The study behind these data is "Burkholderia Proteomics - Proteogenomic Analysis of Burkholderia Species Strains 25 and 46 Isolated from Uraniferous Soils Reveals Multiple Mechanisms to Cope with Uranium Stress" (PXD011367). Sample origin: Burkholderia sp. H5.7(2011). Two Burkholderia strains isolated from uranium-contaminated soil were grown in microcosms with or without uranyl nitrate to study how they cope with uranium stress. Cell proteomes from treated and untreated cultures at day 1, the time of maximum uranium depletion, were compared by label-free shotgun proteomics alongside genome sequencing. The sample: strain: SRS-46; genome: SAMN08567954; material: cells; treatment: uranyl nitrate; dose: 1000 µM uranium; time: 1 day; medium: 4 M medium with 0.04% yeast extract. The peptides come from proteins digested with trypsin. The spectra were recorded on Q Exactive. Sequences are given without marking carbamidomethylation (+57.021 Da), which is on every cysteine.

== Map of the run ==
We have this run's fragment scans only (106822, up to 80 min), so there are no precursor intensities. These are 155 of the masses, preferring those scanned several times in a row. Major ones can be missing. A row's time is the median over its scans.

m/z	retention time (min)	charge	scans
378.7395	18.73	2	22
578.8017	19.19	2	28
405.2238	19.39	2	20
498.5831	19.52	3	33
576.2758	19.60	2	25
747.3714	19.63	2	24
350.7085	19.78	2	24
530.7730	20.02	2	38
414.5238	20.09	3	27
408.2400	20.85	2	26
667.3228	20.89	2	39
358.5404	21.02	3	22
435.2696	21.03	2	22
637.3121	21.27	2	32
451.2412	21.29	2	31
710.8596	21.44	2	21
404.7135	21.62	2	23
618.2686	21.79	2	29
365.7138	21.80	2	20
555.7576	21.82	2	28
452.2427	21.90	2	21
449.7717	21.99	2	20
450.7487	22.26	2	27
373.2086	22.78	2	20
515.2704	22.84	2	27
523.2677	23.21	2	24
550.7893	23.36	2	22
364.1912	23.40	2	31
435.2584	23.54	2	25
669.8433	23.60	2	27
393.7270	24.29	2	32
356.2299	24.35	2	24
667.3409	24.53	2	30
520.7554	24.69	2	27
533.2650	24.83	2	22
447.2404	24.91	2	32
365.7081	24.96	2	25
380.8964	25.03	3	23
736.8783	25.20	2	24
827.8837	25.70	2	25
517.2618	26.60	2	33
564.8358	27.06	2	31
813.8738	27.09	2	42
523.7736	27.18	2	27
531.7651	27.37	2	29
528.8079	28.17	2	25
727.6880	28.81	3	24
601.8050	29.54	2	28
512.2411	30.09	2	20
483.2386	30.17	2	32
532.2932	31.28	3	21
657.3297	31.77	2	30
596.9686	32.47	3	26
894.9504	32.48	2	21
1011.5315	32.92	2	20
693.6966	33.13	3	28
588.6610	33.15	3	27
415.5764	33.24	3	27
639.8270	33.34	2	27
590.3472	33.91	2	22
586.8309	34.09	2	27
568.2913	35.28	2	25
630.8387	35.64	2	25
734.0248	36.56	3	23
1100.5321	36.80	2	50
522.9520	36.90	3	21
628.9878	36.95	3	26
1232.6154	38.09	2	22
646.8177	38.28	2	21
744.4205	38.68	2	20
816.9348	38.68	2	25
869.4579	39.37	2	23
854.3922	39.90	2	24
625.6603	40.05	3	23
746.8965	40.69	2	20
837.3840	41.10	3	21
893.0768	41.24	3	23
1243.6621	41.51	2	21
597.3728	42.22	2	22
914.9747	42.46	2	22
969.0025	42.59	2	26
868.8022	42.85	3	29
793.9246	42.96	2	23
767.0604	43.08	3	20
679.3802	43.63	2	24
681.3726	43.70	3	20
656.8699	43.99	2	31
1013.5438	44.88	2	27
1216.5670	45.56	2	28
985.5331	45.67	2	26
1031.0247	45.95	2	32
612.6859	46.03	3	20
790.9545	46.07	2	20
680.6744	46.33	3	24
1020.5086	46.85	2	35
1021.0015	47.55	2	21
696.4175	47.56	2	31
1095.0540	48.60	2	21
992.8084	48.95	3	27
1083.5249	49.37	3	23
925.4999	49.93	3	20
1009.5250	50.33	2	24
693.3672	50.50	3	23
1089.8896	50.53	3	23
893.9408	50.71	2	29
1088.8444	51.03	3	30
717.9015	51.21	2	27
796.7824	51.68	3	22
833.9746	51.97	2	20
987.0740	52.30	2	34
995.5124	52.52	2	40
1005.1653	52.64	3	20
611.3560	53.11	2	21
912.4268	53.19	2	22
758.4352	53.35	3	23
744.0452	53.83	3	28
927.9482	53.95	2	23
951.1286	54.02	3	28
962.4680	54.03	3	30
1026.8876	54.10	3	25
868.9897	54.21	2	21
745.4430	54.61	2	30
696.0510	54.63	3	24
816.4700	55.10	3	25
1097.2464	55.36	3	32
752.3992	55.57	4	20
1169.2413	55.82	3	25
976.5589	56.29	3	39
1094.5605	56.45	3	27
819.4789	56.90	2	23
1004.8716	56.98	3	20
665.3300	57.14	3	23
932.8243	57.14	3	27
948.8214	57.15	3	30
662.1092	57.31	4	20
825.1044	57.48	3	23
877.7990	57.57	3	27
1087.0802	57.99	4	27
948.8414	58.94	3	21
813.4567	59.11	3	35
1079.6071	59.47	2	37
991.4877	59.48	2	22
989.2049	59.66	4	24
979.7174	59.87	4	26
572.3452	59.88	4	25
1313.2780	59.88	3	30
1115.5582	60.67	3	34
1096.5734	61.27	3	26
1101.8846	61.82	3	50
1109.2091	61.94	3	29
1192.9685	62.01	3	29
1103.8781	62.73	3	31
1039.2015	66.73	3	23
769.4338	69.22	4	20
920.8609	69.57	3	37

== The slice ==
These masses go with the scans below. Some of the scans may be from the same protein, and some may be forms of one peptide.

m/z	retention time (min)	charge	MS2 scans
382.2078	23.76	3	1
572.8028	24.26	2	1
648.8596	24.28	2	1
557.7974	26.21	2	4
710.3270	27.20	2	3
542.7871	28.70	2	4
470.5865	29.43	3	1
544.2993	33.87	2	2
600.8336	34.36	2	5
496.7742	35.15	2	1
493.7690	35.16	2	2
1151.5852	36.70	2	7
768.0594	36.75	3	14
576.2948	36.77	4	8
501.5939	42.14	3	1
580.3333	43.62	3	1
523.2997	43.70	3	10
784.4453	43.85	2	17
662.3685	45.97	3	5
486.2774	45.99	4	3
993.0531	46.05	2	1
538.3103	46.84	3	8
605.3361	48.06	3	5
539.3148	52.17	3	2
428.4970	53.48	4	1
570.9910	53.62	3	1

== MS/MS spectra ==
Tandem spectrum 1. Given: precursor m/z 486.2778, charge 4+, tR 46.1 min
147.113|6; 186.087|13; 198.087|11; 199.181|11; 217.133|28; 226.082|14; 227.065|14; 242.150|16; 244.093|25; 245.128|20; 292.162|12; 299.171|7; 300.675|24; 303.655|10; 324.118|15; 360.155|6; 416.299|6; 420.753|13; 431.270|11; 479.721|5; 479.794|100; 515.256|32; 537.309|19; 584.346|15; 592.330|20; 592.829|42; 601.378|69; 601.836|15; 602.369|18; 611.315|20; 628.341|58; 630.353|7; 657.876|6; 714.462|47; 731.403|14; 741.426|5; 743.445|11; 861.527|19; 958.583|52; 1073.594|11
Peptide candidates:
1) SNKGQLLQDPFLNALRK (0.99)
Source protein: RNA-binding protein Hfq (hfq, C9VZZ5, Burkholderia cepacia)
Matched peaks:
y1 147.113
int. GQ 186.087
int. PF-28 217.133
int. QL 242.150
int. QD 244.093
int. PF 245.128
int. GQL 299.171
int. DPF 360.155
y3 416.299
y7(2+) 431.270
y8(2+) 479.794
b5 515.256
y9(2+) 537.309
y5-17 584.346
y10-18(2+) 592.330
y10-17(2+) 592.829
y5 601.378
b6-17 611.315
b6 628.341
y11(2+) 657.876
y6 714.462
b7 741.426
y7 861.527
y8 958.583

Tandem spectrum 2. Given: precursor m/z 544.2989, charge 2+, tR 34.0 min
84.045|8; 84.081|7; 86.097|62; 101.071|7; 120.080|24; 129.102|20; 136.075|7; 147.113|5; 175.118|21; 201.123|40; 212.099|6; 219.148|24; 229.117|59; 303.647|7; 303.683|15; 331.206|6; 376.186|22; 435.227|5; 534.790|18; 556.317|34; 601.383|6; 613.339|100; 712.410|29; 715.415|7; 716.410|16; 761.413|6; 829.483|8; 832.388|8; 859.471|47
Peptide candidates:
1) VEFVGPQVGR (0.99)
Source protein: Protein-export membrane protein SecF (secF, A0AAU8UTZ2, Burkholderia ubonensis)
Matched peaks:
imm E-18 84.045
imm Q 101.071
imm F 120.080
y1 175.118
a2 201.123
b2 229.117
y3 331.206
b3 376.186
y5 556.317
y6 613.339
y7 712.410
y8 859.471

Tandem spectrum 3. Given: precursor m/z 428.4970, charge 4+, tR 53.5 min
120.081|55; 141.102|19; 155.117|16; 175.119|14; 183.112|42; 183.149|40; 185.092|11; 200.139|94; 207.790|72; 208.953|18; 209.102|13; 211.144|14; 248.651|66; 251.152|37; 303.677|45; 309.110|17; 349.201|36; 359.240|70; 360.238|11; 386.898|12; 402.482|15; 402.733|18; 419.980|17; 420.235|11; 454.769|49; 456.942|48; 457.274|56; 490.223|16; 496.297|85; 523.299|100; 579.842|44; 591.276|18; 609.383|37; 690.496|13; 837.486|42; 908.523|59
Peptide candidates:
1) NLDPLLHADILHALR (0.99)
Source protein: Ribose ABC transporter (WJ35_28185, A0A1B4LNR3, Burkholderia ubonensis)
Matched peaks:
y1 175.119
int. PL-28 183.149
a2 200.139
int. HA 209.102
int. PL 211.144
y4(2+) 248.651
int. LH 251.152
y9(3+) 349.201
y3 359.240
y10(3+) 386.898
y8(2+) 454.769
y12(3+) 456.942
y12(3+) isotope 457.274
y4 496.297
y9(2+) 523.299
y10(2+) 579.842
y5 609.383
y7 837.486
y8 908.523

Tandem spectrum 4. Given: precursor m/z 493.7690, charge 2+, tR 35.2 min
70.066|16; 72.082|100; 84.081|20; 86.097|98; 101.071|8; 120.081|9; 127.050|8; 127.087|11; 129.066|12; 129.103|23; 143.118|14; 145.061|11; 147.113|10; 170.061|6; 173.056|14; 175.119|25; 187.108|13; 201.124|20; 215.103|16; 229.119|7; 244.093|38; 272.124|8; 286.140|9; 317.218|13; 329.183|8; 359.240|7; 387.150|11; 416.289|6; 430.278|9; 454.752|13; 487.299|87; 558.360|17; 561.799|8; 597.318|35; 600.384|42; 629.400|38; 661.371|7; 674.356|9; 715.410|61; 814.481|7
Peptide candidates:
1) GDVDLGALAR (0.99)
Source protein: PF03932 family protein CutC (cutC, A0A2S8J5J6, Burkholderia cepacia)
Matched peaks:
imm V 72.082
imm L/I 86.097
a2 145.061
b2 173.056
y1 175.119
int. DV-28 187.108
int. DL-28 201.124
int. DV 215.103
int. DL 229.119
b3 272.124
int. DLG 286.140
y3 359.240
b4 387.150
y4 430.278
y5 487.299
y6 600.384
y7 715.410
y8 814.481
Probable second peptide in the scan: AGDIAAAVGLK, 2+, precursor 493.29. Ions: b2 129.066, y1 147.113, b3 244.093, y3 317.218, y4 416.289, y6 558.360, y7 629.400

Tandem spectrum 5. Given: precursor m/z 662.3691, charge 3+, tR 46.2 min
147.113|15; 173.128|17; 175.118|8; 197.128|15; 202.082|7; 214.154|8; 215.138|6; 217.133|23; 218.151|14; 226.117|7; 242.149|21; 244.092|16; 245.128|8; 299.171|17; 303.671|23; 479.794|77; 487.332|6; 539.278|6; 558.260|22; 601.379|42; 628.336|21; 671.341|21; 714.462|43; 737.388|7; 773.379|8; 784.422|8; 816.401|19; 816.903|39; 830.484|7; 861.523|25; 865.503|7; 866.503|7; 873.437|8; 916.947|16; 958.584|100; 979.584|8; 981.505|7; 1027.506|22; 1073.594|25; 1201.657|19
Relative to scan 1, this peptide measures about 43.00 Da heavier. The peaks in common include that scan's y1, y5, y6, y7, y8 and y8(2+). Shifted by that mass: scan 1's b5 to 558.260, b6 to 671.341, b7 to 784.422.
Peptide candidates:
1) (carb)-SNKGQLLQDPFLNALRK (0.60)
2) SNK(carb)GQLLQDPFLNALRK (0.10)
The doubt is over which residue is modified.
Source protein: RNA-binding protein Hfq (hfq, C9VZZ5, Burkholderia cepacia), if the peptide is right
Matched peaks (top candidate):
y1 147.113
int. QL-28 214.154
int. PF-28 217.133
int. QL 242.149
int. QD 244.092
int. PF 245.128
int. GQL 299.171
y8(2+) 479.794
y4 487.332
b5 558.260
y5 601.379
b6 671.341
y6 714.462
b7 784.422
y7 861.523
y8 958.584
b9 1027.506
y9 1073.594
y10 1201.657

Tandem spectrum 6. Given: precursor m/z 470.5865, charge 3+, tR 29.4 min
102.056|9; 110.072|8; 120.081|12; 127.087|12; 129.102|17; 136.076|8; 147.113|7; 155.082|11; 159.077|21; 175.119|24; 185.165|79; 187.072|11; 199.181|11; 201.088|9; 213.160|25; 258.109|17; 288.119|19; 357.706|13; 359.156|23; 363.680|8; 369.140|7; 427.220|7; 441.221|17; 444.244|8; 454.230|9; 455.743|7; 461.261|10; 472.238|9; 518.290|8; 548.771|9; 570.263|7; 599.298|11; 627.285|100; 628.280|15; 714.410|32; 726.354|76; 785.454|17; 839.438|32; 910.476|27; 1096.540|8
Peptide candidates:
1) VLTGEALVGEHER (0.99)
Source protein: Dihydroorotate oxidase (WL73_19215, A0A119MLC0, Burkholderia ubonensis)
Matched peaks:
imm E 102.056
imm H 110.072
int. TG 159.077
y1 175.119
a2 185.165
int. GE 187.072
int. EA 201.088
b2 213.160
int. GEA 258.109
int. TGE 288.119
int. TGEA 359.156
y6(2+) 363.680
y3 441.221
y8(2+) 455.743
y10(2+) 548.771
y4 570.263
y11(2+) 599.298
y5 627.285
y6 726.354
y7 839.438
y8 910.476
y10 1096.540

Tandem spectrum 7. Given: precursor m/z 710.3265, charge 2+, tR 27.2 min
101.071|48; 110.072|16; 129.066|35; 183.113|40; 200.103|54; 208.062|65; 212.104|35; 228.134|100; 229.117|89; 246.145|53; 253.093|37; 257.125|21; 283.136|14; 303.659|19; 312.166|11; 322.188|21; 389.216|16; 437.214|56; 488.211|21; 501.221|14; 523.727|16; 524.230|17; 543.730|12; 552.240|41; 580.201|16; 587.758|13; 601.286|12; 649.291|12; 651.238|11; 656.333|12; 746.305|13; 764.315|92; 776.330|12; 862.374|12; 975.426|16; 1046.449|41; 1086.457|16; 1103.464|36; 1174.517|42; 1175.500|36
Peptide candidates:
1) LAHDPDDPNAGAQV (0.99)
Source protein: Protein-export membrane protein SecF (secF, A0AAU8UTZ2, Burkholderia ubonensis)
Matched peaks:
imm Q 101.071
imm H 110.072
int. AG 129.066
int. AQ 200.103
int. PN 212.104
y2-18 228.134
y2-17 229.117
y2 246.145
int. HD 253.093
int. GAQ 257.125
b3 322.188
b4 437.214
b9(2+) 488.211
b10(2+) 523.727
b10(2+) isotope 524.230
b11-17(2+) 543.730
b11(2+) 552.240
b12(2+) 587.758
b6 649.291
y7 656.333
b7-18 746.305
b7 764.315
b9 975.426
b10 1046.449
b11-17 1086.457
b11 1103.464
b12 1174.517

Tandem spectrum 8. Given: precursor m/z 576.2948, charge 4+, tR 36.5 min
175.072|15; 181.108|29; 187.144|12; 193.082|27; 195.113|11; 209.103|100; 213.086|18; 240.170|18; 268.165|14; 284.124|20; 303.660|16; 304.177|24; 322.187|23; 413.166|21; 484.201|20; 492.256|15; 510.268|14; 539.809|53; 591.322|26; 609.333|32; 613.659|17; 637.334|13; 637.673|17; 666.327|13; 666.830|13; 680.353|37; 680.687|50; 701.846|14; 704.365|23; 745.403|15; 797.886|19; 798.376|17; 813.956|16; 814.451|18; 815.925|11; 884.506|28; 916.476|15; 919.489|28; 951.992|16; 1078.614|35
Peptide candidates:
1) HAISTVVPARPVNFHPDAEASS (0.99)
Source protein: RNA-binding protein Hfq (hfq, C9VZZ5, Burkholderia cepacia)
Matched peaks:
y2-18 175.072
a2 181.108
y2 193.082
b2 209.103
int. PD 213.086
int. VPA 268.165
int. PDA 284.124
b3-18 304.177
b3 322.187
int. PDAE 413.166
int. PDAEA 484.201
b5-18 492.256
b5 510.268
b6-18 591.322
b6 609.333
b17(3+) 613.659
b18(3+) 637.334
b18(3+) isotope 637.673
b19(3+) 680.353
b19(3+) isotope 680.687
y15(2+) 797.886
b15(2+) 813.956
b15(2+) isotope 814.451

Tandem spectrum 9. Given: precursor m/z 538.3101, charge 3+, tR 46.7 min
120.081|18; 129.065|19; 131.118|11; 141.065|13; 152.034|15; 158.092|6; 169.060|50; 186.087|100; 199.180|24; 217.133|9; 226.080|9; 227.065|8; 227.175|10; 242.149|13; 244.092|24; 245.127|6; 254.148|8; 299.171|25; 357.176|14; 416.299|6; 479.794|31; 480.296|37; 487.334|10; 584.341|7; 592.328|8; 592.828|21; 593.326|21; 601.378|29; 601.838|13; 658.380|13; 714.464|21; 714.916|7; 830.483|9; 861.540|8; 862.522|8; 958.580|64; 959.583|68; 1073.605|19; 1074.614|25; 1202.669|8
Against scan 1, the neutral mass is about 329.17 Da lighter. Shared peaks include scan 1's y3, y5, y6, y7, y8 and y8(2+). Shifted by that mass: that scan's b5 to 186.087 (b2 here), b6 to 299.171 (b3 here).
Peptide candidates:
1) GQLLQDPFLNALRK (0.99)
Source protein: RNA-binding protein Hfq (hfq, C9VZZ5, Burkholderia cepacia)
Matched peaks:
imm F 120.081
a2 158.092
b2-17 169.060
b2 186.087
int. LL-28 199.180
int. PF-28 217.133
int. LL 227.175
int. QL 242.149
int. QD 244.092
int. PF 245.127
b3 299.171
int. LQD 357.176
y3 416.299
y8(2+) 479.794
y4 487.334
y10-18(2+) 592.328
y10-17(2+) 592.828
y10-17(2+) isotope 593.326
y5 601.378
y6 714.464
y7 861.540
y8 958.580
y8 isotope 959.583
y9 1073.605
y9 isotope 1074.614

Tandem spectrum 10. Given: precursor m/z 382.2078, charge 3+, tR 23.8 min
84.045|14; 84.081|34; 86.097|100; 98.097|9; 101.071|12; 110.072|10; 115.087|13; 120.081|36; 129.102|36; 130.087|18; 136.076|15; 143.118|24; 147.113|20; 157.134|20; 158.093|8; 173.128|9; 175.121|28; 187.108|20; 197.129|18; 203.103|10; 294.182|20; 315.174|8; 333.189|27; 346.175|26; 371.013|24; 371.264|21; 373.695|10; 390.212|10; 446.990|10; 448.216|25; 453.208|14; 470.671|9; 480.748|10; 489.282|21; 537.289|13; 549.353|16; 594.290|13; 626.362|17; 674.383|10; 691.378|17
Peptide candidates:
1) ALRIDGADSAR (0.99)
Source protein: Ribose ABC transporter (WJ35_28185, A0A1B4LNR3, Burkholderia ubonensis)
Matched peaks:
imm L/I 86.097
a2 157.134
y1-17 158.093
y1 175.121
y3-18 315.174
y3 333.189
y4 448.216
y9(2+) 480.748
y10(2+) 537.289
b6 626.362

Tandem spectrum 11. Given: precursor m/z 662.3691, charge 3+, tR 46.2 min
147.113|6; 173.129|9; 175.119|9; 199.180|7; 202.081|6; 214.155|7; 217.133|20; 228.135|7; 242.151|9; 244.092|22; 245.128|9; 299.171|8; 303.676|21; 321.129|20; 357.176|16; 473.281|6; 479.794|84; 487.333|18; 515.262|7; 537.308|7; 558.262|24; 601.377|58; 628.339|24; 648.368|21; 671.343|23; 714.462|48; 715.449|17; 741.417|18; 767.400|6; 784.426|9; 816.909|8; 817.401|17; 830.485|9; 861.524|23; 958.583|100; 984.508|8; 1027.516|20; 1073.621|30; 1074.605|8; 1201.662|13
Against scan 1, this peptide measures about 43.00 Da heavier. The peaks in common include that scan's y1, y5, y6, y7, y8, y8(2+) and y9(2+). Shifted by that mass: scan 1's b5 to 558.262, b6 to 671.343, b7 to 784.426.
Peptide candidates:
1) (carb)-SNKGQLLQDPFLNALRK (0.55)
2) SNK(carb)GQLLQDPFLNALRK (0.10)
The doubt is over which residue is modified.
Source protein: RNA-binding protein Hfq (hfq, C9VZZ5, Burkholderia cepacia), if the peptide is right
Matched peaks (top candidate):
y1 147.113
int. QL-28 214.155
int. PF-28 217.133
int. LN 228.135
int. QL 242.151
int. QD 244.092
int. PF 245.128
int. GQL 299.171
int. LQD 357.176
y8(2+) 479.794
y4 487.333
y9(2+) 537.308
b5 558.262
y5 601.377
b6 671.343
y6 714.462
b7-17 767.400
b7 784.426
y7 861.524
y8 958.583
b9 1027.516
y10 1201.662

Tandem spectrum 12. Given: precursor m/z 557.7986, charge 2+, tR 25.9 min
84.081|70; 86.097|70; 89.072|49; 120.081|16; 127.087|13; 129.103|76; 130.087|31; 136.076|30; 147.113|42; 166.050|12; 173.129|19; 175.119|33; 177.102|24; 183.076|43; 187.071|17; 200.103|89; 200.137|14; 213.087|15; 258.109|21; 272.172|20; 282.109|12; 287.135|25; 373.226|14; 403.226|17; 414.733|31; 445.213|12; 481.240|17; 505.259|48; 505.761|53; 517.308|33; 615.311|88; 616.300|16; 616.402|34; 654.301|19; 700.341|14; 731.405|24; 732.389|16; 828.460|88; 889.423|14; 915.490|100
Peptide candidates:
1) AQSPDVTLQR (0.99)
Source protein: Protein-export membrane protein SecF (secF, A0AAU8UTZ2, Burkholderia ubonensis)
Matched peaks:
imm L/I 86.097
y1 175.119
b2-17 183.076
b2 200.103
b3 287.135
y7(2+) 414.733
y4 517.308
y6 731.405
y7 828.460
y8 915.490

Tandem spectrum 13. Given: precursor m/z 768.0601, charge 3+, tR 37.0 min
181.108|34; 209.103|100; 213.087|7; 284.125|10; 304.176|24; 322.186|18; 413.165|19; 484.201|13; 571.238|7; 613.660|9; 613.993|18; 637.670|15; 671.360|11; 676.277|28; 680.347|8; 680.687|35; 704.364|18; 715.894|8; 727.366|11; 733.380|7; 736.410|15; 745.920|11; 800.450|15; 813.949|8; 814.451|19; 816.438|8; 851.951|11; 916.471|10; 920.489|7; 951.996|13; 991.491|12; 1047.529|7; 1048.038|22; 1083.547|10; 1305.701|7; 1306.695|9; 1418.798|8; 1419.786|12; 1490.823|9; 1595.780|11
Same neutral mass as scan 8, in a different charge state and at about the same time. Recurring here: scan 8's b2, b3 and b15(2+).
Peptide candidates:
1) HAISTVVPARPVNFHPDAEASS (0.60)
Source protein: RNA-binding protein Hfq (hfq, C9VZZ5, Burkholderia cepacia), if the peptide is right
Matched peaks:
a2 181.108
b2 209.103
int. PDA 284.125
b3-18 304.176
b3 322.186
int. PDAE 413.165
int. PDAEA 484.201
int. PDAEAS 571.238
y7 676.277
b14-18(2+) 736.410
b15(2+) 813.949
y20(2+) 1047.529

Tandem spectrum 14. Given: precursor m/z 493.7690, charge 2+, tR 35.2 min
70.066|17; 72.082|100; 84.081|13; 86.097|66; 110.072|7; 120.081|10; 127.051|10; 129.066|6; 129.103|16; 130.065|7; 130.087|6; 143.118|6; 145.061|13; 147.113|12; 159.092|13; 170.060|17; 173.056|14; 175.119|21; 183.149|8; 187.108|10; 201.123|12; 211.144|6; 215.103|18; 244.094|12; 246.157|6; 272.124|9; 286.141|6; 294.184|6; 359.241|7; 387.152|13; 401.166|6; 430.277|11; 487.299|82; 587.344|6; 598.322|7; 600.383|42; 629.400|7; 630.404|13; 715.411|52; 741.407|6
Same precursor as scan 4 and at about the same time. Shared peaks include that scan's b3, b4, y1, y3, y4, y5, y6 and y7.
Peptide candidates:
1) GDVDLGALAR (0.99)
Source protein: PF03932 family protein CutC (cutC, A0A2S8J5J6, Burkholderia cepacia)
Matched peaks:
imm V 72.082
imm L/I 86.097
int. GA 129.066
a2 145.061
b2 173.056
y1 175.119
int. DV-28 187.108
int. DV 215.103
y2 246.157
b3 272.124
int. DLG 286.141
y3 359.241
b4 387.152
y4 430.277
y5 487.299
y6 600.383
y7 715.411

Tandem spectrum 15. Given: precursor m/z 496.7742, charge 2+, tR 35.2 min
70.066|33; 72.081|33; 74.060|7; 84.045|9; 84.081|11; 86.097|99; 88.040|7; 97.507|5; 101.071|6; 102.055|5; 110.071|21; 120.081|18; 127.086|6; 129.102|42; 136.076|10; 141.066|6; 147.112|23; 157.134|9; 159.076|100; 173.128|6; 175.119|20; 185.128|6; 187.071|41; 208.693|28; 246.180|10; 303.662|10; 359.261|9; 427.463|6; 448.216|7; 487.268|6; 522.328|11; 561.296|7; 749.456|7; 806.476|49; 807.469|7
Peptide candidates:
1) DAGGGLYIVK (0.99)
Source protein: Probable potassium transport system protein Kup (kup, A0AAE8NM69, Burkholderia cepacia)
Matched peaks:
imm V 72.081
imm K-17 84.081
imm L/I 86.097
a1 88.040
y1-18 129.102
imm Y 136.076
y1 147.112
a2 159.076
b2 187.071
y2 246.180
y3 359.261
y4 522.328
y7 749.456
y8 806.476

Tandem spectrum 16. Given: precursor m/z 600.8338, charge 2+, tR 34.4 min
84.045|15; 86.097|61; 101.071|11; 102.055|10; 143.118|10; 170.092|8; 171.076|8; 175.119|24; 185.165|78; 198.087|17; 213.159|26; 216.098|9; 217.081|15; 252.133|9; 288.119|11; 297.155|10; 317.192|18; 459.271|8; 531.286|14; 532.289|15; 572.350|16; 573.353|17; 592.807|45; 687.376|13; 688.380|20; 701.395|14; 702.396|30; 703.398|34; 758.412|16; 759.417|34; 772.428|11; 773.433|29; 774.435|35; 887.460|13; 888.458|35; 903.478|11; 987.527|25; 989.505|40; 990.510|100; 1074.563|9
Peptide candidates: no peptide assigned

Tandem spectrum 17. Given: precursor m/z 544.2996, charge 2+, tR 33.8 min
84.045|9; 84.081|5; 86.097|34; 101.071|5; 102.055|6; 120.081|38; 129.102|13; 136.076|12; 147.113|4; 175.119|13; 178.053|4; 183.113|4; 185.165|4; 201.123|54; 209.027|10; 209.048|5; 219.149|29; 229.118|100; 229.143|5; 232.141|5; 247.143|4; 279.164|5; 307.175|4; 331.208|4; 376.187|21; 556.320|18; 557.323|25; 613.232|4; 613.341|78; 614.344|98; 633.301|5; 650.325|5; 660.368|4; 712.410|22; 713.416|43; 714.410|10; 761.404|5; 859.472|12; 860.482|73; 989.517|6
Same precursor as scan 2 and at about the same time. Shared peaks include scan 2's b2, b3, y1, y3, y5, y6, y7 and y8.
Peptide candidates:
1) VEFVGPQVGR (0.99)
Source protein: Protein-export membrane protein SecF (secF, A0AAU8UTZ2, Burkholderia ubonensis)
Matched peaks:
imm E-18 84.045
imm Q 101.071
imm E 102.055
imm F 120.081
y1 175.119
a2 201.123
int. FV-28 219.149
b2 229.118
y2 232.141
int. FV 247.143
y6(2+) 307.175
y3 331.208
b3 376.187
y5 556.320
y6 613.341
y7 712.410
y8 859.472

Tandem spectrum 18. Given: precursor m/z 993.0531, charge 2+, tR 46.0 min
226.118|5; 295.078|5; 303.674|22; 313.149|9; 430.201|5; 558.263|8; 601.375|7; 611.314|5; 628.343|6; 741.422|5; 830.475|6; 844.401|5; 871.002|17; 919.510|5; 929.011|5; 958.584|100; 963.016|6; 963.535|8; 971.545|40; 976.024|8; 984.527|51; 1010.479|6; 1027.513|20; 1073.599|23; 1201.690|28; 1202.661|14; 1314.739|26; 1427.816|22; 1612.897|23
Against scan 1, the neutral mass is about 43.01 Da heavier. Shared peaks include scan 1's y5 and y8. Moved by the same mass: that scan's b5 to 558.263.
Peptide candidates:
1) (carb)-SNKGQLLQDPFLNALRK (0.80)
Source protein: RNA-binding protein Hfq (hfq, C9VZZ5, Burkholderia cepacia), if the peptide is right
Matched peaks:
b4 430.201
b5 558.263
y5 601.375
y15(2+) 871.002
y16-17(2+) 919.510
y8 958.584
precursor-17(2+) 984.527
b9-17 1010.479
b9 1027.513
y9 1073.599
y11 1314.739
y12 1427.816
y14 1612.897

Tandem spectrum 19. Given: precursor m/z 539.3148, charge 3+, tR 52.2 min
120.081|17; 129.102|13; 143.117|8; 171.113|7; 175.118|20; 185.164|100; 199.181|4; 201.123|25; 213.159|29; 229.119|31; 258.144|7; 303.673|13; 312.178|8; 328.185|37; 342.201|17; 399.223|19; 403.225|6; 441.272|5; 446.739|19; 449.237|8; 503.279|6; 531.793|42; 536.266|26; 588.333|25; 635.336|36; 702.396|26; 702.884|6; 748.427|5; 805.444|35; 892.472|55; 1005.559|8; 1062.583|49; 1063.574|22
Peptide candidates:
1) VIGLLGLSDVISHHR (0.90)
2) VIGVLGLSDIISHHR (0.05)
Different peptides fit this precursor.
Source protein: ATP synthase subunit a (atpB, A0AAQ0JHV5, Burkholderia cepacia)
Matched peaks (top candidate):
y1 175.118
a2 185.164
b2 213.159
int. GLS 258.144
y2 312.178
int. DVI 328.185
y3 449.237
y4 536.266
y13(2+) 702.396
y6 748.427
y9 1063.574

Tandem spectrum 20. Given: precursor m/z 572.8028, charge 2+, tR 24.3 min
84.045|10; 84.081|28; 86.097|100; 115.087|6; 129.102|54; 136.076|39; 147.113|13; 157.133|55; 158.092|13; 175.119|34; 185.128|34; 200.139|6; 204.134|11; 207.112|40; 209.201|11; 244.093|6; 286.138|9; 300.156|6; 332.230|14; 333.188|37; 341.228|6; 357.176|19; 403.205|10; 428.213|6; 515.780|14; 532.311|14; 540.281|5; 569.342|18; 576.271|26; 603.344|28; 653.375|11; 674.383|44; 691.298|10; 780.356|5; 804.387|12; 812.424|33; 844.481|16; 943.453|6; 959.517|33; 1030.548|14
Peptide candidates:
1) ALRIDGADSAR (0.90)
Source protein: Ribose ABC transporter (WJ35_28185, A0A1B4LNR3, Burkholderia ubonensis)
Matched peaks:
imm L/I 86.097
a2 157.133
y1-17 158.092
y1 175.119
b2 185.128
int. DGA 244.093
int. IDG 286.138
y3 333.188
b3 341.228
int. IDGA 357.176
b5 569.342
y6 576.271
y7 691.298
y8 804.387
b8 812.424
y9-17 943.453

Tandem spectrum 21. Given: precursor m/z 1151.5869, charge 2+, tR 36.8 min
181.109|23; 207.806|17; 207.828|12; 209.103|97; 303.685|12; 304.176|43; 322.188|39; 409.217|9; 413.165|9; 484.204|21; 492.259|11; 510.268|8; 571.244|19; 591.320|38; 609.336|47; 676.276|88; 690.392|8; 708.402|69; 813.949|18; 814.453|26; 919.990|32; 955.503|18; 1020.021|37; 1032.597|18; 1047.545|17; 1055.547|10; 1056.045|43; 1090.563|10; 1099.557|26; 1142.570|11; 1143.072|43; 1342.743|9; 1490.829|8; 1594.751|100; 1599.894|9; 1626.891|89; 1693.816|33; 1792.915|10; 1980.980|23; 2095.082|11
Same neutral mass as scan 8, in a different charge state and at about the same time. The peaks in common include that scan's b2, b3, b5, b6 and b15(2+).
Peptide candidates:
1) HAISTVVPARPVNFHPDAEASS (0.99)
Source protein: RNA-binding protein Hfq (hfq, C9VZZ5, Burkholderia cepacia)
Matched peaks:
a2 181.109
b2 209.103
b3-18 304.176
b3 322.188
b4 409.217
int. PDAE 413.165
int. PDAEA 484.204
b5-18 492.259
b5 510.268
b6-18 591.320
b6 609.336
y7 676.276
b7-18 690.392
b7 708.402
b15(2+) 813.949
b15(2+) isotope 814.453
b17(2+) 919.990
b18(2+) 955.503
b19(2+) 1020.021
b10 1032.597
y20(2+) 1047.545
b20(2+) 1055.547
b21-17(2+) 1090.563
precursor-18(2+) 1142.570
precursor-17(2+) 1143.072
b13 1342.743
y15 1594.751
b15 1626.891
y16 1693.816
y17 1792.915
y19 1980.980

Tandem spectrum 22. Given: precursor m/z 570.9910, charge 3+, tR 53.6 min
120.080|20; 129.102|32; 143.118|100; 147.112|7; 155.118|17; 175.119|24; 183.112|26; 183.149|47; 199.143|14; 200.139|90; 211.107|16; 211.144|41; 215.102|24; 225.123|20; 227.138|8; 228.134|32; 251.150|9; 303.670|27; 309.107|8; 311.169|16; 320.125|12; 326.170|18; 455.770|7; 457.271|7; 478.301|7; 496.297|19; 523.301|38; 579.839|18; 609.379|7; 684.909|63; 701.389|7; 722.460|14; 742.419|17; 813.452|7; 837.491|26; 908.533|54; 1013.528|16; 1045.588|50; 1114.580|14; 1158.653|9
The same neutral mass as scan 3, at another charge and at about the same time. The peaks in common include scan 3's y1, y4, y5, y7, y8, y9(2+) and y10(2+).
Peptide candidates:
1) NLDPLLHADILHALR (0.99)
Source protein: Ribose ABC transporter (WJ35_28185, A0A1B4LNR3, Burkholderia ubonensis)
Matched peaks:
y1 175.119
int. PL-28 183.149
a2 200.139
b2-17 211.107
int. PL 211.144
b2 228.134
int. LH 251.150
int. LDP 326.170
y4 496.297
y9(2+) 523.301
y10(2+) 579.839
y5 609.379
y12(2+) 684.909
y6 722.460
y13(2+) 742.419
y7 837.491
y8 908.533
y9 1045.588
y10 1158.653

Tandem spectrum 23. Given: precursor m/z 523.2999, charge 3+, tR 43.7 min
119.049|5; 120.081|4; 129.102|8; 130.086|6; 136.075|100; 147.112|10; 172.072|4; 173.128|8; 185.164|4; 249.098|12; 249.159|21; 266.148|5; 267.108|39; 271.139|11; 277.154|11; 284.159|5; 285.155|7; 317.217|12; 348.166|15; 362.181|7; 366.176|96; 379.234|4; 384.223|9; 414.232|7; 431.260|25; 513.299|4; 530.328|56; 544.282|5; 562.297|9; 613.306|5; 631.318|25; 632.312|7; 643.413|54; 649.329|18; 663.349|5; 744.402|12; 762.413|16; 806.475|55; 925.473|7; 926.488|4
Peptide candidates:
1) EHVPVSIYLVNGIK (0.99)
Source protein: RNA-binding protein Hfq (hfq, C9VZZ5, Burkholderia cepacia)
Matched peaks:
y1-18 129.102
y1-17 130.086
imm Y 136.075
y1 147.112
int. NG 172.072
b2-18 249.098
int. IY-28 249.159
int. PVS-18 266.148
b2 267.108
int. VNG 271.139
int. IY 277.154
int. PVS 284.159
int. NGI 285.155
y3 317.217
b3-18 348.166
b3 366.176
int. LVNG 384.223
y4-17 414.232
y4 431.260
y5-17 513.299
y5 530.328
b5-18 544.282
b5 562.297
b6-18 631.318
y6 643.413
b6 649.329
b7-18 744.402
b7 762.413
y7 806.475
b8 925.473

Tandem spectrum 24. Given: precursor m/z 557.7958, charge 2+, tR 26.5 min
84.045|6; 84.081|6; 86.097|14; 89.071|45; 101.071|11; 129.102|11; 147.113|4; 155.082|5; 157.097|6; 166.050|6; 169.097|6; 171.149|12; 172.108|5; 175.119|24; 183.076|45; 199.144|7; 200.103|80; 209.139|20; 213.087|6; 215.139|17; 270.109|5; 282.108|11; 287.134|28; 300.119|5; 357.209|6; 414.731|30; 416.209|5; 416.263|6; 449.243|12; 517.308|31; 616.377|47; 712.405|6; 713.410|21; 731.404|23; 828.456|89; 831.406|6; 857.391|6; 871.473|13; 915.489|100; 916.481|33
The same precursor as scan 12. The peaks in common include scan 12's b2, b3, y1, y4, y6, y7, y7(2+) and y8.
Peptide candidates:
1) AQSPDVTLQR (0.99)
Source protein: Protein-export membrane protein SecF (secF, A0AAU8UTZ2, Burkholderia ubonensis)
Matched peaks:
imm Q-17 84.045
imm L/I 86.097
imm Q 101.071
a2 172.108
y1 175.119
b2-17 183.076
b2 200.103
int. PD 213.087
int. TL 215.139
b3-17 270.109
int. SPD-18 282.108
b3 287.134
int. SPD 300.119
y7(2+) 414.731
y3 416.263
y8-18(2+) 449.243
y4 517.308
y5 616.377
y6 731.404
y7 828.456
y8 915.489

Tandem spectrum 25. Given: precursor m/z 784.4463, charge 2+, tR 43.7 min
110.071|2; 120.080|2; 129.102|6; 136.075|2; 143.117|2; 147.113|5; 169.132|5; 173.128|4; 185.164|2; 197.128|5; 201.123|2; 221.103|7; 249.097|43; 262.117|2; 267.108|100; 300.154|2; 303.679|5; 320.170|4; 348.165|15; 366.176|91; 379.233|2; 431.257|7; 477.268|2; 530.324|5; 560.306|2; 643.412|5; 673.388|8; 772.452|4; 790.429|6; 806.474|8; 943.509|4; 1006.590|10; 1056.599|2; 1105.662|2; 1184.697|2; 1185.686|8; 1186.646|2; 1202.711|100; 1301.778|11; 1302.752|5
The same neutral mass as scan 23, at another charge and at about the same time. The peaks in common include scan 23's b2, b3, y1, y4, y5, y6 and y7.
Peptide candidates:
1) EHVPVSIYLVNGIK (0.99)
Source protein: RNA-binding protein Hfq (hfq, C9VZZ5, Burkholderia cepacia)
Matched peaks:
imm H 110.071
y1-18 129.102
imm Y 136.075
y1 147.113
int. VP-28 169.132
int. SI-28 173.128
int. VP 197.128
int. SI 201.123
b2-18 249.097
b2 267.108
b3-18 348.165
b3 366.176
y4 431.257
int. SIYL 477.268
y5 530.324
b10-18(2+) 560.306
y6 643.412
int. PVSIYL 673.388
y7 806.474
y9 1006.590
y10 1105.662
y11-18 1184.697
y11-17 1185.686
y11 1202.711
y12 1301.778

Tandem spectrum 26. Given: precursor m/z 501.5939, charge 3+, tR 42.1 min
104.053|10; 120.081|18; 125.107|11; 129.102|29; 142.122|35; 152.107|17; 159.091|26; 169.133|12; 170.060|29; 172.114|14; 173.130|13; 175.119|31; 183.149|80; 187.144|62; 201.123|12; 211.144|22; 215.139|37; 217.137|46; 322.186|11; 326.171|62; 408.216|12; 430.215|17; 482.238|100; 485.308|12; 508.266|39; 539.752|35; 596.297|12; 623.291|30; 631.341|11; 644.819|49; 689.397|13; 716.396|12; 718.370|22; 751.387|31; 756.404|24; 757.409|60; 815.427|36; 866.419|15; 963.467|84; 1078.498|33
Peptide candidates:
1) LTPIDPDKDWFR (0.99)
Source protein: Virulence factor (WS90_29995, A0A103Z8P9, Burkholderia cepacia)
Matched peaks:
imm F 120.081
imm W 159.091
y1 175.119
int. PI-28 183.149
a2 187.144
int. PI 211.144
b2 215.139
y2 322.186
int. PID 326.171
y10(3+) 430.215
y7(2+) 482.238
y3 508.266
y8(2+) 539.752
y9(2+) 596.297
y4 623.291
y10(2+) 644.819
y5 751.387
y6 866.419
y7 963.467
y8 1078.498

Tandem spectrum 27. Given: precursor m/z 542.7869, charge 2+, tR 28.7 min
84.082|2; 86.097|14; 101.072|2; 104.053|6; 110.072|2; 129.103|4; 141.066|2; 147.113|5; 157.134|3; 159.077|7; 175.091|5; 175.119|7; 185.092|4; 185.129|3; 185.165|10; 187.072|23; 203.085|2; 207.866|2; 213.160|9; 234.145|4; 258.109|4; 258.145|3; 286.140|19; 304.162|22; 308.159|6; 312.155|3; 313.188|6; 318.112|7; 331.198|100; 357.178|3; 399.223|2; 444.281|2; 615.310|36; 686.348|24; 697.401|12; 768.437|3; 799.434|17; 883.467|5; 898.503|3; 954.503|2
Peptide candidates:
1) GEVLAPVDER (0.99)
Source protein: a variant or close relative of PF03932 family protein CutC (cutC, A0A2S8J5J6, Burkholderia cepacia)
Matched peaks:
imm L/I 86.097
int. LA-28 157.134
a2 159.077
y1 175.119
int. LA 185.129
int. VL-28 185.165
b2 187.072
int. VL 213.160
a3 258.145
b3 286.140
y2 304.162
y5(2+) 308.159
int. PVD 312.155
b4 399.223
y5 615.310
y6 686.348
y7 799.434
y8 898.503

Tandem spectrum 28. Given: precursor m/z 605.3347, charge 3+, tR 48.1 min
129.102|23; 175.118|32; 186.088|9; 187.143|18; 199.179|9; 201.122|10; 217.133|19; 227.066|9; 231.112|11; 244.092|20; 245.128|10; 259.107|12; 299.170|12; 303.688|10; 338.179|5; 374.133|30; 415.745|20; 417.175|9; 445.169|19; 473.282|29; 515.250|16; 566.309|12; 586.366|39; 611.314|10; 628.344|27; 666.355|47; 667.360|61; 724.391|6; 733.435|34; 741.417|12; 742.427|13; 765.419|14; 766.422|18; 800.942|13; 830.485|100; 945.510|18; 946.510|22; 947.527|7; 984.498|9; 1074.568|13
Against scan 1, the neutral mass is about 128.10 Da lighter. Recurring here: that scan's b5, b6 and b7. Moved by the same mass, divided by the ion's charge: that scan's y5 to 473.282 (y4 here), y6 to 586.366 (y5 here), y7 to 733.435 (y6 here), y8 to 830.485 (y7 here), y8(2+) to 415.745 (y7(2+) here).
Peptide candidates:
1) SNKGQLLQDPFLNALR (0.99)
Source protein: RNA-binding protein Hfq (hfq, C9VZZ5, Burkholderia cepacia)
Matched peaks:
y1 175.118
int. GQ 186.088
int. PF-28 217.133
int. QD 244.092
int. PF 245.128
int. GQL 299.170
y7(2+) 415.745
y4 473.282
b5 515.250
y5 586.366
b6-17 611.314
b6 628.344
b7-17 724.391
y6 733.435
b7 741.417
y7 830.485
y8 945.510
b9 984.498

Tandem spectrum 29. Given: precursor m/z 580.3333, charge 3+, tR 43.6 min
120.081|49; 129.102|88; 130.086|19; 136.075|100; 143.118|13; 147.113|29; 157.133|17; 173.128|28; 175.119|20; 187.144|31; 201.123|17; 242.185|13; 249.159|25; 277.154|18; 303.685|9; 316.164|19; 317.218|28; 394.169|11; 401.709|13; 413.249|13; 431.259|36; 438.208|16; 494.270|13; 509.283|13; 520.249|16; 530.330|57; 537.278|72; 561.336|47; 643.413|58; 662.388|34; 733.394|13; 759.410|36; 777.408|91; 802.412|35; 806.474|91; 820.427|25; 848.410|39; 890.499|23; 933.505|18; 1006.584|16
Compared with scan 25, this peptide measures about 171.10 Da heavier. Recurring here: that scan's y1, y4, y5, y6, y7 and y9. Moved by the same mass: scan 25's b2 to 438.208 (b3 here), b3 to 537.278 (b4 here).
Peptide candidates:
1) K(carb)EHVPVSIYLVNGIK (0.85)
Source protein: RNA-binding protein Hfq (hfq, C9VZZ5, Burkholderia cepacia)
Matched peaks:
y1-18 129.102
y1-17 130.086
imm Y 136.075
y1 147.113
int. SI-28 173.128
int. SI 201.123
y2-18 242.185
int. IY-28 249.159
int. IY 277.154
y3 317.218
b7-18(2+) 401.709
y4-18 413.249
y4 431.259
b3 438.208
a4 509.283
b4-17 520.249
y5 530.330
b4 537.278
y6 643.413
b6 733.394
b7-18 802.412
y7 806.474
b7 820.427
b8 933.505
y9 1006.584

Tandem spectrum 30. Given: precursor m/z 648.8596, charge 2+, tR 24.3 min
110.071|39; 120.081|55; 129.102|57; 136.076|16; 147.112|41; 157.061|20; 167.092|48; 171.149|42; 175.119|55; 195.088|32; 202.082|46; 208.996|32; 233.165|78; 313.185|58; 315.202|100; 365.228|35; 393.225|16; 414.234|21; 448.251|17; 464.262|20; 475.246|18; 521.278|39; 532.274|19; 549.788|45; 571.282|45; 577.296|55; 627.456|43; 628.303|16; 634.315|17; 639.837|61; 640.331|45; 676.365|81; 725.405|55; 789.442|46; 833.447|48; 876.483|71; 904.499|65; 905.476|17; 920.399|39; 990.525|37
Peptide candidates:
1) VVGHATFAQAPAK (0.99)
Source protein: Acetyl-CoA acetyltransferase (WT26_19150, A0A1B4PVD1, Burkholderia cepacia)
Matched peaks:
imm H 110.071
imm F 120.081
y1-18 129.102
y1 147.112
a2 171.149
y3 315.202
a4 365.228
b4 393.225
b5 464.262
y10(2+) 521.278
y11(2+) 549.788
y8 833.447
y9 904.499

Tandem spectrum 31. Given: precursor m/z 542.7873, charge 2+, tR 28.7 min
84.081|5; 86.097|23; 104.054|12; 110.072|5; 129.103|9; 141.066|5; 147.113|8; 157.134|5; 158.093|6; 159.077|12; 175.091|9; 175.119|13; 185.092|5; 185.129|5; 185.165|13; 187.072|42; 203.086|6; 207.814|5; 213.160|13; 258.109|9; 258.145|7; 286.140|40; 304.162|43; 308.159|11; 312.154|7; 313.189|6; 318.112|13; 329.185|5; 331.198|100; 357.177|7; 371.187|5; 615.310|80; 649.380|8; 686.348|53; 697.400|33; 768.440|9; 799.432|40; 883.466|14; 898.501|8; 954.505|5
The same precursor as scan 27 and at about the same time. The peaks in common include that scan's b3, y1, y2, y5, y5(2+), y6, y7 and y8.
Peptide candidates:
1) GEVLAPVDER (0.99)
Source protein: a variant or close relative of PF03932 family protein CutC (cutC, A0A2S8J5J6, Burkholderia cepacia)
Matched peaks:
imm L/I 86.097
int. LA-28 157.134
y1-17 158.093
a2 159.077
y1 175.119
int. LA 185.129
int. VL-28 185.165
b2 187.072
int. VL 213.160
a3 258.145
b3 286.140
y2 304.162
y5(2+) 308.159
int. PVD 312.154
y5 615.310
y6 686.348
y7 799.432
y8 898.501

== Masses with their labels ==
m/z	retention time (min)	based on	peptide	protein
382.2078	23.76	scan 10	ALRIDGADSAR	Ribose ABC transporter (A0A1B4LNR3)
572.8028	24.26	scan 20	ALRIDGADSAR	Ribose ABC transporter (A0A1B4LNR3)
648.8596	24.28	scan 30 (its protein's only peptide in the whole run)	VVGHATFAQAPAK	Acetyl-CoA acetyltransferase (A0A1B4PVD1) (rests on one peptide)
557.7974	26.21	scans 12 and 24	AQSPDVTLQR	secF
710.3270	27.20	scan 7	LAHDPDDPNAGAQV	secF
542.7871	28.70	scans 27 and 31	GEVLAPVDER	a variant or close relative of cutC
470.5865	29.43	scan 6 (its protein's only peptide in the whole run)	VLTGEALVGEHER	Dihydroorotate oxidase (A0A119MLC0) (rests on one peptide)
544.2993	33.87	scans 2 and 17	VEFVGPQVGR	secF
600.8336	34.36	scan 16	no label	-
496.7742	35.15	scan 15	DAGGGLYIVK	kup
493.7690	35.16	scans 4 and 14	GDVDLGALAR	cutC
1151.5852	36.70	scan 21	HAISTVVPARPVNFHPDAEASS	hfq
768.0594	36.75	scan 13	HAISTVVPARPVNFHPDAEASS (uncertain)	hfq, if the peptide is right
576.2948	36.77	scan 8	HAISTVVPARPVNFHPDAEASS	hfq
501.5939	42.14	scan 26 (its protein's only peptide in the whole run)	LTPIDPDKDWFR	Virulence factor (A0A103Z8P9) (rests on one peptide)
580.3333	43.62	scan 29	K(carb)EHVPVSIYLVNGIK	hfq
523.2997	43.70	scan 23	EHVPVSIYLVNGIK	hfq
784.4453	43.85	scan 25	EHVPVSIYLVNGIK	hfq
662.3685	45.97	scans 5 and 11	(carb)-SNKGQLLQDPFLNALRK (uncertain)	hfq, if the peptide is right
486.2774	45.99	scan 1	SNKGQLLQDPFLNALRK	hfq
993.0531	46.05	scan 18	(carb)-SNKGQLLQDPFLNALRK (uncertain)	hfq, if the peptide is right
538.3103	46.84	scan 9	GQLLQDPFLNALRK	hfq
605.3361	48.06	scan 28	SNKGQLLQDPFLNALR	hfq
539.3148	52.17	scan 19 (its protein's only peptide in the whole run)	VIGLLGLSDVISHHR	atpB (rests on one peptide)
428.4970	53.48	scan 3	NLDPLLHADILHALR	Ribose ABC transporter (A0A1B4LNR3)
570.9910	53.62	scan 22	NLDPLLHADILHALR	Ribose ABC transporter (A0A1B4LNR3)

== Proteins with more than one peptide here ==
- Scans 1, 8, 9, 21, 23, 25, 28 and 29: 6 peptides of RNA-binding protein Hfq (hfq, C9VZZ5, Burkholderia cepacia). These scans cover residues 2-32 and 58-79 of its 79 residues. Scans 5, 11, 13 and 18 may belong here too.
- Scans 2, 7, 12, 17 and 24: 3 peptides of Protein-export membrane protein SecF (secF, A0AAU8UTZ2, Burkholderia ubonensis). These scans cover residues 112-131 and 303-316 of its 316 residues.
- Scans 3, 10, 20 and 22: 2 peptides of Ribose ABC transporter (WJ35_28185, A0A1B4LNR3, Burkholderia ubonensis). These scans cover residues 4-18 and 47-57 of its 151 residues.
- Scans 4, 14, 27 and 31: 2 peptides of PF03932 family protein CutC (cutC, A0A2S8J5J6, Burkholderia cepacia) or of its close relatives.